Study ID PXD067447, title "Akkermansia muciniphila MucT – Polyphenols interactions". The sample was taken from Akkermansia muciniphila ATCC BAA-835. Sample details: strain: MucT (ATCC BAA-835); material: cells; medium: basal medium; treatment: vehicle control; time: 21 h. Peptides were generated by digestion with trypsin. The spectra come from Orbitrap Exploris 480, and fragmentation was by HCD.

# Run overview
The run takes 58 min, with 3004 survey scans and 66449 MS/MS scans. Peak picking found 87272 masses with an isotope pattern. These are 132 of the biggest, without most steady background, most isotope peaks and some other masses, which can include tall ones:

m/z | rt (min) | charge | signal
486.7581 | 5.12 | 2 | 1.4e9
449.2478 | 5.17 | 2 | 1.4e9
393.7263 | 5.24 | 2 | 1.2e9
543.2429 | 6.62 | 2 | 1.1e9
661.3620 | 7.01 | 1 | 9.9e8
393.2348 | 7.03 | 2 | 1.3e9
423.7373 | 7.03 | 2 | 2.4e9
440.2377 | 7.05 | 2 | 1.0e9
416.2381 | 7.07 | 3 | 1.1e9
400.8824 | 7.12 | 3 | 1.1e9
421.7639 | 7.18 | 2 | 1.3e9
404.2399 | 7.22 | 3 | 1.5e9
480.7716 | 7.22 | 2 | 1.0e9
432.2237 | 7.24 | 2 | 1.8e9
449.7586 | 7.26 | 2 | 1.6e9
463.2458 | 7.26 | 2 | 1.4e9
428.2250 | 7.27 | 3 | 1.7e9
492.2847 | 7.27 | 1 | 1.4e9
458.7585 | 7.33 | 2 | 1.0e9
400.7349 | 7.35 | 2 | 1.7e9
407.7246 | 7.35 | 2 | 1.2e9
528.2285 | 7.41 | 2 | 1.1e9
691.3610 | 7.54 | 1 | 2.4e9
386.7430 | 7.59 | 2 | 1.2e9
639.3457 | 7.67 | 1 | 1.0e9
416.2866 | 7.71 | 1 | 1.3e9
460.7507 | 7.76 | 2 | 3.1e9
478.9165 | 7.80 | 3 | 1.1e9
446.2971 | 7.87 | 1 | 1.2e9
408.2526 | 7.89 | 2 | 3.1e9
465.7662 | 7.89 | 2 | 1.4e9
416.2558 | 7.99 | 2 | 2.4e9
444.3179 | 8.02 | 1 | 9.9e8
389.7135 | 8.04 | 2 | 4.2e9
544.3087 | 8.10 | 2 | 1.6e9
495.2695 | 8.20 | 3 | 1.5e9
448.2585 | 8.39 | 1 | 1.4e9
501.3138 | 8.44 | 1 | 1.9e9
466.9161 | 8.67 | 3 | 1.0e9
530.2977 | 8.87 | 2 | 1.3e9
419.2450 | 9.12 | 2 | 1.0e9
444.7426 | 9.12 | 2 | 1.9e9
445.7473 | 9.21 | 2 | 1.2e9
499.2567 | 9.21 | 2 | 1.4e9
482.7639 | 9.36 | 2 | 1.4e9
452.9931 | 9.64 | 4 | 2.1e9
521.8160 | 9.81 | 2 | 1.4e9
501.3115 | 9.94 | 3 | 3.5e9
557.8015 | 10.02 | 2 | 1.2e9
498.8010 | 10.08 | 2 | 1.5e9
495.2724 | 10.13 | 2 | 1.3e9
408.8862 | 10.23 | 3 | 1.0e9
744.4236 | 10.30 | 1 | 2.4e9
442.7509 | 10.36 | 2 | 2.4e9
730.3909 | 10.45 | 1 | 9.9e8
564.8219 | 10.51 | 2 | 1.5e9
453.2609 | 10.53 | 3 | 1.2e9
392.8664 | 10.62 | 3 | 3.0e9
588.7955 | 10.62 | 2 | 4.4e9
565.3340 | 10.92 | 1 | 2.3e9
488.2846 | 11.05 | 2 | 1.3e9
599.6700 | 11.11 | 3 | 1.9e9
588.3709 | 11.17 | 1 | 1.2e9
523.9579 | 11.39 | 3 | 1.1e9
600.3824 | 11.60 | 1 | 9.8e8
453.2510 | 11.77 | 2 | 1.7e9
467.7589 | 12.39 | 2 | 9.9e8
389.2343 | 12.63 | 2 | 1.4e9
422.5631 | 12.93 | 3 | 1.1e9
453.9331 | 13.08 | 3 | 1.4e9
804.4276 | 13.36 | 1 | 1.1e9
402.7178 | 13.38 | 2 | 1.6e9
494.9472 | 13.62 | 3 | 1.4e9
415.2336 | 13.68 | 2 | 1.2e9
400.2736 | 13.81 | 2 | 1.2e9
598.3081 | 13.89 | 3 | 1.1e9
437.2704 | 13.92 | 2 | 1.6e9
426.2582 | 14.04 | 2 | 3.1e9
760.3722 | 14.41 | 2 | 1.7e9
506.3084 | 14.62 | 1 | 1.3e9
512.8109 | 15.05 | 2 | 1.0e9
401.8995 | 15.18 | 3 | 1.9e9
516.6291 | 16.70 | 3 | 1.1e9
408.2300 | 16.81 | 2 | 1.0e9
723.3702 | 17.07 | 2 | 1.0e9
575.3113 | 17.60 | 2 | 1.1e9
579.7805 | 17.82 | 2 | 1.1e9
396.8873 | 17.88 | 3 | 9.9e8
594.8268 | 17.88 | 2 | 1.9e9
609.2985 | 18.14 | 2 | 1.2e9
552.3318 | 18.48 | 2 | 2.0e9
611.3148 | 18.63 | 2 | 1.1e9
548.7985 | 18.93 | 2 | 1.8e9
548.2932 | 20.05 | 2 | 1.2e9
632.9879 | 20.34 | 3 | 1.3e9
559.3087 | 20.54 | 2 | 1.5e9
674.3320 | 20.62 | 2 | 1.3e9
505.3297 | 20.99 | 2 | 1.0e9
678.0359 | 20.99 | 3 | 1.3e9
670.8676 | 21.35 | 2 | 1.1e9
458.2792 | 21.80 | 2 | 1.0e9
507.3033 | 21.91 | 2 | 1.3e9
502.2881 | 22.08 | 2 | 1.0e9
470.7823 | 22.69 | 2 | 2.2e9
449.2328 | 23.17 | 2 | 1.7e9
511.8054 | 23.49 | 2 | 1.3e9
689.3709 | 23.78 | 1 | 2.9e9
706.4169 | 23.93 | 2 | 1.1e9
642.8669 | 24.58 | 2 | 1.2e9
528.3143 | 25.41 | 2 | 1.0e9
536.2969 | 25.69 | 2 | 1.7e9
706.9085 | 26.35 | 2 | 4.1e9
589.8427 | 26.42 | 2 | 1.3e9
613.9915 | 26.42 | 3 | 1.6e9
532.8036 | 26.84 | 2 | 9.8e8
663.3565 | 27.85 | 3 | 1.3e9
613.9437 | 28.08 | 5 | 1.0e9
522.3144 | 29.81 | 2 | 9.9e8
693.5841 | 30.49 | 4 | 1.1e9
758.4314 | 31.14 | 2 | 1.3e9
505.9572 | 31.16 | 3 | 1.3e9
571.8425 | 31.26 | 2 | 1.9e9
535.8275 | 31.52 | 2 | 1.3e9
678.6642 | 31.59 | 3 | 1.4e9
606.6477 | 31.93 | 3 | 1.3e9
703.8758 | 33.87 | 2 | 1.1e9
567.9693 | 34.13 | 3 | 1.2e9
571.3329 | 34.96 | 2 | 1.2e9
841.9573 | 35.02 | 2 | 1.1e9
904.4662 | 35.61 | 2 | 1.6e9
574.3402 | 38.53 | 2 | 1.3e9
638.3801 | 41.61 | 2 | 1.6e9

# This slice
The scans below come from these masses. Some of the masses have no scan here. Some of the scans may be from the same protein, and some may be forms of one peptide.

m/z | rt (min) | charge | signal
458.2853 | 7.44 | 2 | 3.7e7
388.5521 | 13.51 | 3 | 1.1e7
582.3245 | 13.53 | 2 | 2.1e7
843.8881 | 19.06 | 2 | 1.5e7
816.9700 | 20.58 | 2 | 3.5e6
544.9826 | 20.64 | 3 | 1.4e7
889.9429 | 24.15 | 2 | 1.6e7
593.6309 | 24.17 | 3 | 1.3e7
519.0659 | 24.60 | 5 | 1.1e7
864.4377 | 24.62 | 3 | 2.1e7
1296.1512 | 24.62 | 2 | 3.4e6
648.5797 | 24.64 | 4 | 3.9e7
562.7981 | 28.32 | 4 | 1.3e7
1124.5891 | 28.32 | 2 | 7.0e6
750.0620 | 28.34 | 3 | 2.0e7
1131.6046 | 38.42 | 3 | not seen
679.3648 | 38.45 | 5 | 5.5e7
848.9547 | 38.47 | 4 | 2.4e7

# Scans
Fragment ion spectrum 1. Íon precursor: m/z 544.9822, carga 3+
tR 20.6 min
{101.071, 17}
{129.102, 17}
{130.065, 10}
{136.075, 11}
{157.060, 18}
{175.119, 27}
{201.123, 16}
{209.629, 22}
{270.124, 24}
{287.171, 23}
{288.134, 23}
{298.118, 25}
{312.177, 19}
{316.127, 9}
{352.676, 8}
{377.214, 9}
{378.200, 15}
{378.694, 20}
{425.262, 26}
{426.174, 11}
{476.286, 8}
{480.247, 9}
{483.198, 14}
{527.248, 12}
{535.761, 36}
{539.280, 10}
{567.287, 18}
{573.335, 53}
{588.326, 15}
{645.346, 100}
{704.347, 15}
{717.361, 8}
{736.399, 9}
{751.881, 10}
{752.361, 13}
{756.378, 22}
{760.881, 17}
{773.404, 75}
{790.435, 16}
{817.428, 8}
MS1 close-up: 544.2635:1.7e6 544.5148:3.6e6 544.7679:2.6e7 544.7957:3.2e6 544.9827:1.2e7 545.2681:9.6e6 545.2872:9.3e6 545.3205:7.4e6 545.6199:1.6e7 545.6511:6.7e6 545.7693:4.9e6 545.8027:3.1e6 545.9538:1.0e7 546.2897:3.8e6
Assigned peaks:
* 136.075 = imm. Y
* 175.119 = y1
* 201.123 = a2
* 287.171 = y5(2+)
* 377.214 = y3
* 476.286 = y4
* 573.335 = y5
* 736.399 = y6
Suggested sequence: EVLKELGKYPVTTR - 90%
Apparently also in the isolation window: EWQGYLHR/2 at m/z 544.77, with y2 312.177, b2 316.127, y3 425.262, y4 588.326, y5 645.346, y6 773.404

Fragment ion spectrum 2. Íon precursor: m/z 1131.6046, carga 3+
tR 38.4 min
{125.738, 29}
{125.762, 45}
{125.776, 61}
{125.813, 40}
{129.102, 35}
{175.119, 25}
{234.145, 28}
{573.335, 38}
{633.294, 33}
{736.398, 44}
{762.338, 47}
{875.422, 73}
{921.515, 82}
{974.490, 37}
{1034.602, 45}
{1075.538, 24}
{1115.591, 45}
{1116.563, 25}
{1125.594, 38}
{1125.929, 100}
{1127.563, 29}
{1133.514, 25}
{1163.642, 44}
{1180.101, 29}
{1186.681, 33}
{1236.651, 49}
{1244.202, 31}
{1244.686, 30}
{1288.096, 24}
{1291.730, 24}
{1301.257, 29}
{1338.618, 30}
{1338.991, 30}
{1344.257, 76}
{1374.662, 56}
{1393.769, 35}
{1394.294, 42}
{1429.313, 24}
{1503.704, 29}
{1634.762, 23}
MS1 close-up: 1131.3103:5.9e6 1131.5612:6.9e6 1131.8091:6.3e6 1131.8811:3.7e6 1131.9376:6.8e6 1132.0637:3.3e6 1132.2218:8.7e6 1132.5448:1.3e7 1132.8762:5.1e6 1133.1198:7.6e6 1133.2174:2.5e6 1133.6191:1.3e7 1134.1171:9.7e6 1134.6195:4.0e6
Relative to scan 1, this peptide measures about 1759.87 Da heavier. The peaks in common include scan 1's y1, y5 and y6.
Assigned peaks:
* 175.119 = y1
* 573.335 = y5
* 736.398 = y6
* 921.515 = y8
* 1034.602 = y9
* 1115.591 = b20(2+)
* 1125.594 = precursor-H2O(3+)
* 1125.929 = precursor-NH3(3+)
* 1163.642 = y10
* 1180.101 = b21(2+)
* 1186.681 = y20(2+)
* 1236.651 = b22(2+)
* 1244.202 = y21(2+)
* 1291.730 = y11
* 1344.257 = y23(2+)
* 1393.769 = y24(2+)
* 1429.313 = y25(2+)
Suggested sequence: MTSSEAVSIDLNRPMKEVLKELGKYPVTTR - 90%

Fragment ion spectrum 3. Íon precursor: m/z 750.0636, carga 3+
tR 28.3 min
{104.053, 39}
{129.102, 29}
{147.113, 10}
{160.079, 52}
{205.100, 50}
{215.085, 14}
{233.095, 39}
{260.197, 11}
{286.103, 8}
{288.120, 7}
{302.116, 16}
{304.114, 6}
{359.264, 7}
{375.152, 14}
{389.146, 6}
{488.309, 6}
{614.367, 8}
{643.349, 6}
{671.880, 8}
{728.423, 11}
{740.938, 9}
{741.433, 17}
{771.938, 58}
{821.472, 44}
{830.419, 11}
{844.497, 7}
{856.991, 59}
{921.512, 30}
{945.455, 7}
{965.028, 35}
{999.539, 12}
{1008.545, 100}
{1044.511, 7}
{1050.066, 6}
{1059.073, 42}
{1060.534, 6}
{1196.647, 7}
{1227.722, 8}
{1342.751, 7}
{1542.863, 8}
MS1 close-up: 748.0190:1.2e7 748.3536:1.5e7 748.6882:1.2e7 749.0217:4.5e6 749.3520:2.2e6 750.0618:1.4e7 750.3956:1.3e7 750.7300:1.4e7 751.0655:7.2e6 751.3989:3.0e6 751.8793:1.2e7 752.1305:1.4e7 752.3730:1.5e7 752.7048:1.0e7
Compared with scan 2, the neutral mass is about 1144.62 Da lighter. Moved by the same mass, divided by the ion's charge: that scan's y11 to 147.113 (y1 here), y20(2+) to 614.367 (y10(2+) here), y21(2+) to 671.880 (y11(2+) here), y23(2+) to 771.938 (y13(2+) here), y24(2+) to 821.472 (y14(2+) here).
Assigned peaks:
* 104.053 = imm. M
* 129.102 = y1-H2O
* 147.113 = y1
* 205.100 = a2
* 215.085 = b2-H2O
* 233.095 = b2
* 260.197 = y2
* 286.103 = int SSE-H2O
* 288.120 = int SEA
* 302.116 = b3-H2O
* 304.114 = int SSE
* 359.264 = y3
* 375.152 = int SSEA
* 389.146 = b4-H2O
* 488.309 = y4
* 614.367 = y10(2+)
* 671.880 = y11(2+)
* 728.423 = y12(2+)
* 771.938 = y13(2+)
* 821.472 = y14(2+)
* 844.497 = y7
* 856.991 = y15(2+)
* 921.512 = y16(2+)
* 945.455 = b17(2+)
* 965.028 = y17(2+)
* 999.539 = y18-H2O(2+)
* 1008.545 = y18(2+)
* 1050.066 = y19-H2O(2+)
* 1059.073 = y19(2+)
* 1227.722 = y10
* 1342.751 = y11
* 1542.863 = y13
Suggested sequence: MTSSEAVSIDLNRPMKEVLK - 99%

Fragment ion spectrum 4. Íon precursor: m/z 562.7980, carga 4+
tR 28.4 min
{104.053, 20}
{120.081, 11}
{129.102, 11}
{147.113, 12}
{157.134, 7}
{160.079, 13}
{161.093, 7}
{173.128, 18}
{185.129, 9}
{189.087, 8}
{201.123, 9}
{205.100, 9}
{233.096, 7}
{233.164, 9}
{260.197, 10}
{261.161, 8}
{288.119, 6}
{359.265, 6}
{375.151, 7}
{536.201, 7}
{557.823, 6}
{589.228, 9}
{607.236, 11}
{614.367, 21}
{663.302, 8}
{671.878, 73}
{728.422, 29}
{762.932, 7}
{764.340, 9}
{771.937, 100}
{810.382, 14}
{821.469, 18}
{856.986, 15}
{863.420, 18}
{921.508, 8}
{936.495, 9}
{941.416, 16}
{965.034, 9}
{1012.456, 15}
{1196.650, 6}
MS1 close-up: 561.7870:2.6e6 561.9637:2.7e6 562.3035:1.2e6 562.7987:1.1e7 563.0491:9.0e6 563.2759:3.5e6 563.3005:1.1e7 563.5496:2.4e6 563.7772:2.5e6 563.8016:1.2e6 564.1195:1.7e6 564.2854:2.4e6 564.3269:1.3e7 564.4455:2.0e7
The same neutral mass as scan 3, in a different charge state and at about the same time. The peaks in common include scan 3's y10(2+), y11(2+), y12(2+), y13(2+), y14(2+), y15(2+), y16(2+) and y17(2+).
Assigned peaks:
* 104.053 = imm. M
* 129.102 = y1-H2O
* 147.113 = y1
* 161.093 = int TS-CO
* 173.128 = int SI-CO
* 189.087 = int TS
* 201.123 = int SI
* 205.100 = a2
* 233.096 = b2
* 260.197 = y2
* 288.119 = int SEA
* 359.265 = y3
* 375.151 = int SSEA
* 536.201 = b5
* 557.823 = y9(2+)
* 589.228 = b6-H2O
* 607.236 = b6
* 614.367 = y10(2+)
* 671.878 = y11(2+)
* 728.422 = y12(2+)
* 762.932 = y13-H2O(2+)
* 771.937 = y13(2+)
* 821.469 = y14(2+)
* 856.986 = y15(2+)
* 921.508 = y16(2+)
* 965.034 = y17(2+)
Suggested sequence: MTSSEAVSIDLNRPMKEVLK - 99%

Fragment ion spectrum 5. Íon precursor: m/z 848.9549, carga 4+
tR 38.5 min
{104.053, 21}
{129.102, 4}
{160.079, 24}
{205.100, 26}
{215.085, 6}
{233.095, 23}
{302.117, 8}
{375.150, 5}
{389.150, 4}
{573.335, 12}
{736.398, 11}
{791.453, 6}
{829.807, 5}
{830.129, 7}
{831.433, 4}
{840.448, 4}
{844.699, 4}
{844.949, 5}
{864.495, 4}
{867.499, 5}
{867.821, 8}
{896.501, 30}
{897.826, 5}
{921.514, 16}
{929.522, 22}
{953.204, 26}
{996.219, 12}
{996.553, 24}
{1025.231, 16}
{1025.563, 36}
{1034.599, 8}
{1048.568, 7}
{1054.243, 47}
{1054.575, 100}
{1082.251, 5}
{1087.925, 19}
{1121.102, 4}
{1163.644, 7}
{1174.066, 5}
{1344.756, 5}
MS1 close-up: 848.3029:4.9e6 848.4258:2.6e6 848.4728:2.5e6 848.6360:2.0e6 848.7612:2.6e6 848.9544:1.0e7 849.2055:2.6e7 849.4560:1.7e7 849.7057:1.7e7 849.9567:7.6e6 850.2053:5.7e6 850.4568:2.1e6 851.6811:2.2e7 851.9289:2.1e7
Same neutral mass as scan 2, in a different charge state and at about the same time. The peaks in common include scan 2's y5, y6, y8, y9 and y10.
Assigned peaks:
* 104.053 = imm. M
* 205.100 = a2
* 215.085 = b2-H2O
* 233.095 = b2
* 302.117 = b3-H2O
* 375.150 = int SSEA
* 389.150 = b4-H2O
* 573.335 = y5
* 736.398 = y6
* 791.453 = y20(3+)
* 844.699 = precursor-NH3(4+)
* 844.949 = precursor-NH3(4+)+i
* 864.495 = y7
* 867.499 = y22(3+)
* 896.501 = y23(3+)
* 921.514 = y8
* 929.522 = y24(3+)
* 953.204 = y25(3+)
* 996.219 = y26(3+)
* 996.553 = y26(3+)+i
* 1025.231 = y27(3+)
* 1025.563 = y27(3+)+i
* 1034.599 = y9
* 1054.243 = y28(3+)
* 1054.575 = y28(3+)+i
* 1087.925 = y29(3+)
* 1163.644 = y10
Suggested sequence: MTSSEAVSIDLNRPMKEVLKELGKYPVTTR - 99%

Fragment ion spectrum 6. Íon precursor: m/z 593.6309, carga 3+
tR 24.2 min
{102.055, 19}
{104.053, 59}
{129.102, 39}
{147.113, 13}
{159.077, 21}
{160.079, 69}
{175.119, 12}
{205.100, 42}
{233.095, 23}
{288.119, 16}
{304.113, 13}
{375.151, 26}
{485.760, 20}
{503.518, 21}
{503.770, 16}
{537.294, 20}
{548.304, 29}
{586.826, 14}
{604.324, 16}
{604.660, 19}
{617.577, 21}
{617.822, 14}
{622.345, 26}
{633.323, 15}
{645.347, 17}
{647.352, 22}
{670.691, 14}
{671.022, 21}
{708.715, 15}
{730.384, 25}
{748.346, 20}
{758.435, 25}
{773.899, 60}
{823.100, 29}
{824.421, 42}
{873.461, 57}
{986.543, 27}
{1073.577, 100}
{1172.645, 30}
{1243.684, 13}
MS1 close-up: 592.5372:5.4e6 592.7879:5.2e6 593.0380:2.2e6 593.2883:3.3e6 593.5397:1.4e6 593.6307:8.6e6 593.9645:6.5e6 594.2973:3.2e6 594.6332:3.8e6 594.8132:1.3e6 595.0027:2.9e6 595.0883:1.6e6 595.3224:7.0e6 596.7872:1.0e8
Compared with scan 4, this peptide measures about 469.29 Da lighter. Shared peaks include that scan's b2 and y1. Shifted by that mass, divided by the ion's charge: scan 4's y13(2+) to 537.294 (y9(2+) here), y14(2+) to 586.826 (y10(2+) here), y15(2+) to 622.345 (y11(2+) here), y17(2+) to 730.384 (y13(2+) here).
Assigned peaks:
* 102.055 = imm. E
* 104.053 = imm. M
* 129.102 = y1-H2O
* 147.113 = y1
* 205.100 = a2
* 233.095 = b2
* 288.119 = int SEA
* 304.113 = int SSE
* 375.151 = int SSEA
* 537.294 = y9(2+)
* 586.826 = y10(2+)
* 622.345 = y11(2+)
* 645.347 = y5
* 730.384 = y13(2+)
* 758.435 = y6
* 773.899 = y14(2+)
* 824.421 = y15(2+)
* 873.461 = y7
* 986.543 = y8
* 1073.577 = y9
* 1172.645 = y10
* 1243.684 = y11
Suggested sequence: MTSSEAVSIDLNRPMK - 99%

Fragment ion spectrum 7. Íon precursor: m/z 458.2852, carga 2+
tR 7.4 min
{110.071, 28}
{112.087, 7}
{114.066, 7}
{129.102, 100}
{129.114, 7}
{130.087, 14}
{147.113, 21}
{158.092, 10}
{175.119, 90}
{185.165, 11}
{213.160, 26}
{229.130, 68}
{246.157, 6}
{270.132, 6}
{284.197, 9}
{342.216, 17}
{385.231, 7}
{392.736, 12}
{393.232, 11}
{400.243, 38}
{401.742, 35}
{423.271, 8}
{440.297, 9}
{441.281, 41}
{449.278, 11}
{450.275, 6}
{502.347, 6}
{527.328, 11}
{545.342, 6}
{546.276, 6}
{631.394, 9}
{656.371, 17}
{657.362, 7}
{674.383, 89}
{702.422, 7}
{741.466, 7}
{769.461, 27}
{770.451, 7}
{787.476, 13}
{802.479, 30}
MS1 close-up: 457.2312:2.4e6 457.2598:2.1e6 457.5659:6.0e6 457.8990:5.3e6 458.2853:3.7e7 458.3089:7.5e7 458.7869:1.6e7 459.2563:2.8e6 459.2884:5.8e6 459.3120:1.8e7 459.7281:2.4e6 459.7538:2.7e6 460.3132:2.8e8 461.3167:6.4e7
Assigned peaks:
* 112.087 = imm. R-NH3
* 129.102 = y1-H2O
* 129.114 = imm. R
* 130.087 = y1-NH3
* 147.113 = y1
* 385.231 = b6(2+)
* 392.736 = y6-H2O(2+)
* 393.232 = y6-NH3(2+)
* 401.742 = y6(2+)
* 449.278 = precursor-H2O(2+)
* 527.328 = b4
* 545.342 = y4
* 656.371 = y5-H2O
* 657.362 = y5-NH3
* 674.383 = y5
* 741.466 = a6
* 769.461 = b6
* 802.479 = y6
Suggested sequence: LKERLEK - 85%

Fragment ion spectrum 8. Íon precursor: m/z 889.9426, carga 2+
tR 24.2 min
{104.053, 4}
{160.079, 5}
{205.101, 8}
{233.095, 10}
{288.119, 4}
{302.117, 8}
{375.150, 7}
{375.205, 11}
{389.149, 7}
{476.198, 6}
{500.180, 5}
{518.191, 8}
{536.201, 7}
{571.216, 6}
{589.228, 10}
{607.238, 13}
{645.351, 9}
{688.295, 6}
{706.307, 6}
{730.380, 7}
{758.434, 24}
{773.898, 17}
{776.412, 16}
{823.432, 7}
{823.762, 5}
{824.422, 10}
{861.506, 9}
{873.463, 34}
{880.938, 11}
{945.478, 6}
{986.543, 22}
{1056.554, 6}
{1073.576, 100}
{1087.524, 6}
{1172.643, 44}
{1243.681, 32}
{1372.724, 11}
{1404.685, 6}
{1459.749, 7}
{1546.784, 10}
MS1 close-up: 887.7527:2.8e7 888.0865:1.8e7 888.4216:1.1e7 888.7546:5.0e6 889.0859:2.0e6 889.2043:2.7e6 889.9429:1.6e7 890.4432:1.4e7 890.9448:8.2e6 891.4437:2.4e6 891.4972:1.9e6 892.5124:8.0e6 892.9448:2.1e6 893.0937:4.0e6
Same neutral mass as scan 6, at another charge and at about the same time. Shared peaks include that scan's y7, y8, y9, y10, y11, y13(2+), y14(2+) and y15(2+).
Assigned peaks:
* 104.053 = imm. M
* 205.101 = a2
* 233.095 = b2
* 288.119 = int SEA
* 302.117 = b3-H2O
* 375.150 = int SSEA
* 375.205 = y3
* 389.149 = b4-H2O
* 518.191 = b5-H2O
* 536.201 = b5
* 589.228 = b6-H2O
* 607.238 = b6
* 645.351 = y5
* 688.295 = b7-H2O
* 706.307 = b7
* 730.380 = y13(2+)
* 758.434 = y6
* 773.898 = y14(2+)
* 824.422 = y15(2+)
* 873.463 = y7
* 880.938 = precursor-H2O(2+)
* 986.543 = y8
* 1056.554 = y9-NH3
* 1073.576 = y9
* 1172.643 = y10
* 1243.681 = y11
* 1372.724 = y12
* 1404.685 = b13
* 1459.749 = y13
* 1546.784 = y14
Suggested sequence: MTSSEAVSIDLNRPMK - 99%

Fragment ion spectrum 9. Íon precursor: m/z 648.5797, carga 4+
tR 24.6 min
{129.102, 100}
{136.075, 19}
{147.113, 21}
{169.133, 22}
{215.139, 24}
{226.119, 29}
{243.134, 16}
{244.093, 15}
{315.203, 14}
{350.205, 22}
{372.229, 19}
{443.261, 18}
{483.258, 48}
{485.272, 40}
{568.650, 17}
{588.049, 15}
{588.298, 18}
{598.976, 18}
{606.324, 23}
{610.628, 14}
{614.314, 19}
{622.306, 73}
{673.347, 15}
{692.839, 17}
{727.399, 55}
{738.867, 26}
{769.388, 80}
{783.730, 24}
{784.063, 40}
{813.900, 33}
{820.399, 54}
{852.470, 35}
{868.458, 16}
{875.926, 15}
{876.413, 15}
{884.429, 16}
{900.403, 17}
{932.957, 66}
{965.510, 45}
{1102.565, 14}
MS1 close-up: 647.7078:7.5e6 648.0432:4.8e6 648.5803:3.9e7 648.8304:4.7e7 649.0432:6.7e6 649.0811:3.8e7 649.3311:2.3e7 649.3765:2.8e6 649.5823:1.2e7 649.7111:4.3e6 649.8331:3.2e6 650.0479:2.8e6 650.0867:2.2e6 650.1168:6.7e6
Assigned peaks:
* 129.102 = y1-H2O
* 136.075 = imm. Y
* 147.113 = y1
* 215.139 = a2
* 226.119 = int PQ
* 243.134 = b2
* 244.093 = int GEG
* 315.203 = y3
* 443.261 = y5
* 483.258 = y9(2+)
* 588.049 = y21(4+)
* 588.298 = y21(4+)+i
* 606.324 = y6
* 614.314 = b6
* 622.306 = y16(3+)
* 673.347 = y12(2+)
* 727.399 = b7
* 738.867 = y13(2+)
* 769.388 = y7
* 783.730 = y21(3+)
* 784.063 = y21(3+)+i
* 813.900 = b14(2+)
* 820.399 = y14(2+)
* 868.458 = y8
* 884.429 = y15(2+)
* 932.957 = y16(2+)
* 965.510 = y9
* 1102.565 = y10
Suggested sequence: LEKGEGLPQYMKDHPVYYAGPAK - 99%

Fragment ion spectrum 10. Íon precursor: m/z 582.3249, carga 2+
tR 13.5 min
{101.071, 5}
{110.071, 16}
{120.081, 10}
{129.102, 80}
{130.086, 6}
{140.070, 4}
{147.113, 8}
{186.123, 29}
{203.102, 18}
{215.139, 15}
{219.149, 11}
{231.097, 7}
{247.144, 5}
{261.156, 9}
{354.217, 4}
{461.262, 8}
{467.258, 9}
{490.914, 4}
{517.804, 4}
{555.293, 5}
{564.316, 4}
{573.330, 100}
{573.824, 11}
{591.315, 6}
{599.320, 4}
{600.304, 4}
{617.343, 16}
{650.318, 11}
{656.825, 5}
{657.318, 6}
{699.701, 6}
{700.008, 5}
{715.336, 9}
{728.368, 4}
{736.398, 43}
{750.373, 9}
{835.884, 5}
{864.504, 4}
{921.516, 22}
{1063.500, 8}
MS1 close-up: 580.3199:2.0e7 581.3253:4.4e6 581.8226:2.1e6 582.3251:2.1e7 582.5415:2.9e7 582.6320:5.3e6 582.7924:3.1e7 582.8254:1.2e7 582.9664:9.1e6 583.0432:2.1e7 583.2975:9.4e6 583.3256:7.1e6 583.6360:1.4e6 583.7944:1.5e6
Relative to scan 5, this peptide measures about 2229.16 Da lighter. Shared peaks include that scan's y5, y6, y7 and y8.
Assigned peaks:
* 215.139 = a2
* 461.262 = y8(2+)
* 517.804 = y9(2+)
* 573.330 = y5
* 591.315 = b5
* 736.398 = y6
* 864.504 = y7
* 921.516 = y8
Suggested sequence: ELGKYPVTTR - 99%

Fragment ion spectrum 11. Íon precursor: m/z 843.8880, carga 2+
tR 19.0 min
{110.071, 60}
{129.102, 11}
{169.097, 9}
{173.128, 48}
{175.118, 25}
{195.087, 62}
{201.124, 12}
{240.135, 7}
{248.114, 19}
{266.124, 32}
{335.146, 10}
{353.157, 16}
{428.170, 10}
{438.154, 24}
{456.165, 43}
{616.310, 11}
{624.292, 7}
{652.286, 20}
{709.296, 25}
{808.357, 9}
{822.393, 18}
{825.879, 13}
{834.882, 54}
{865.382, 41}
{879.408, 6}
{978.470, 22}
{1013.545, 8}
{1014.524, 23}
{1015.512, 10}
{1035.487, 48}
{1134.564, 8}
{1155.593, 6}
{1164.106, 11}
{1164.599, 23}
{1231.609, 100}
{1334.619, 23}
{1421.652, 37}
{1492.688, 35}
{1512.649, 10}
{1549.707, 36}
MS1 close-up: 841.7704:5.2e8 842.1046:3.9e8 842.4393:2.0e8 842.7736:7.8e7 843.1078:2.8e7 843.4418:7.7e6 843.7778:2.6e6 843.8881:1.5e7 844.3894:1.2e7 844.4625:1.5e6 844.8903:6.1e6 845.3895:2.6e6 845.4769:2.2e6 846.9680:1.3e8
Assigned peaks:
* 110.071 = imm. H
* 175.118 = y1
* 195.087 = b2
* 248.114 = b3-H2O
* 266.124 = b3
* 335.146 = b4-H2O
* 353.157 = b4
* 428.170 = a5
* 438.154 = b5-H2O
* 456.165 = b5
* 616.310 = y12(2+)
* 624.292 = a7
* 652.286 = b7
* 808.357 = y7
* 822.393 = b9
* 834.882 = precursor-H2O(2+)
* 865.382 = y8
* 879.408 = b10
* 1035.487 = y10
* 1134.564 = y11
* 1231.609 = y12
* 1334.619 = y13
* 1421.652 = y14
* 1492.688 = y15
* 1512.649 = b16
* 1549.707 = y16
Suggested sequence: HGASCPVGLGVSC(pam)SADR - 70%

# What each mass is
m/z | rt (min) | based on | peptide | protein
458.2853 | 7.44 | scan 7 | LKERLEK | Fumarate hydratase class I (B2UPS4)
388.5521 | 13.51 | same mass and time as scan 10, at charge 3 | ELGKYPVTTR | Fumarate hydratase class I (B2UPS4)
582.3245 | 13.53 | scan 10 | ELGKYPVTTR | Fumarate hydratase class I (B2UPS4)
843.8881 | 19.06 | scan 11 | HGASCPVGLGVSC(pam)SADR (uncertain) | Fumarate hydratase class I (B2UPS4), if the peptide is right
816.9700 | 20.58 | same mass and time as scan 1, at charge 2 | EVLKELGKYPVTTR | Fumarate hydratase class I (B2UPS4)
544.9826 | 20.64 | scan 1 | EVLKELGKYPVTTR | Fumarate hydratase class I (B2UPS4)
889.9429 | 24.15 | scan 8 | MTSSEAVSIDLNRPMK | Fumarate hydratase class I (B2UPS4)
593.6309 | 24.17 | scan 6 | MTSSEAVSIDLNRPMK | Fumarate hydratase class I (B2UPS4)
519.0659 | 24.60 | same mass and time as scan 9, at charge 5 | LEKGEGLPQYMKDHPVYYAGPAK | Fumarate hydratase class I (B2UPS4)
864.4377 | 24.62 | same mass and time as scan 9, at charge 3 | LEKGEGLPQYMKDHPVYYAGPAK | Fumarate hydratase class I (B2UPS4)
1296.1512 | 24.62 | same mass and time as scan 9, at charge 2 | LEKGEGLPQYMKDHPVYYAGPAK | Fumarate hydratase class I (B2UPS4)
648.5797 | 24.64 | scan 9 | LEKGEGLPQYMKDHPVYYAGPAK | Fumarate hydratase class I (B2UPS4)
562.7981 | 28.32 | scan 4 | MTSSEAVSIDLNRPMKEVLK | Fumarate hydratase class I (B2UPS4)
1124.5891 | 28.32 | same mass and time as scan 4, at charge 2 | MTSSEAVSIDLNRPMKEVLK | Fumarate hydratase class I (B2UPS4)
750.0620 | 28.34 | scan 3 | MTSSEAVSIDLNRPMKEVLK | Fumarate hydratase class I (B2UPS4)
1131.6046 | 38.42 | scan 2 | MTSSEAVSIDLNRPMKEVLKELGKYPVTTR | Fumarate hydratase class I (B2UPS4)
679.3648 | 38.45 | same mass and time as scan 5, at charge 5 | MTSSEAVSIDLNRPMKEVLKELGKYPVTTR | Fumarate hydratase class I (B2UPS4)
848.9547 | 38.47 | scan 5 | MTSSEAVSIDLNRPMKEVLKELGKYPVTTR | Fumarate hydratase class I (B2UPS4)

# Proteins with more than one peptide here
- Scans 1, 2, 3, 4, 5, 6, 7, 8, 9 and 10: 7 peptides of Fumarate hydratase class I (Amuc_2144, B2UPS4). These scans cover residues 352-381 and 399-425 of its 548 residues. Scan 11 may belong here too.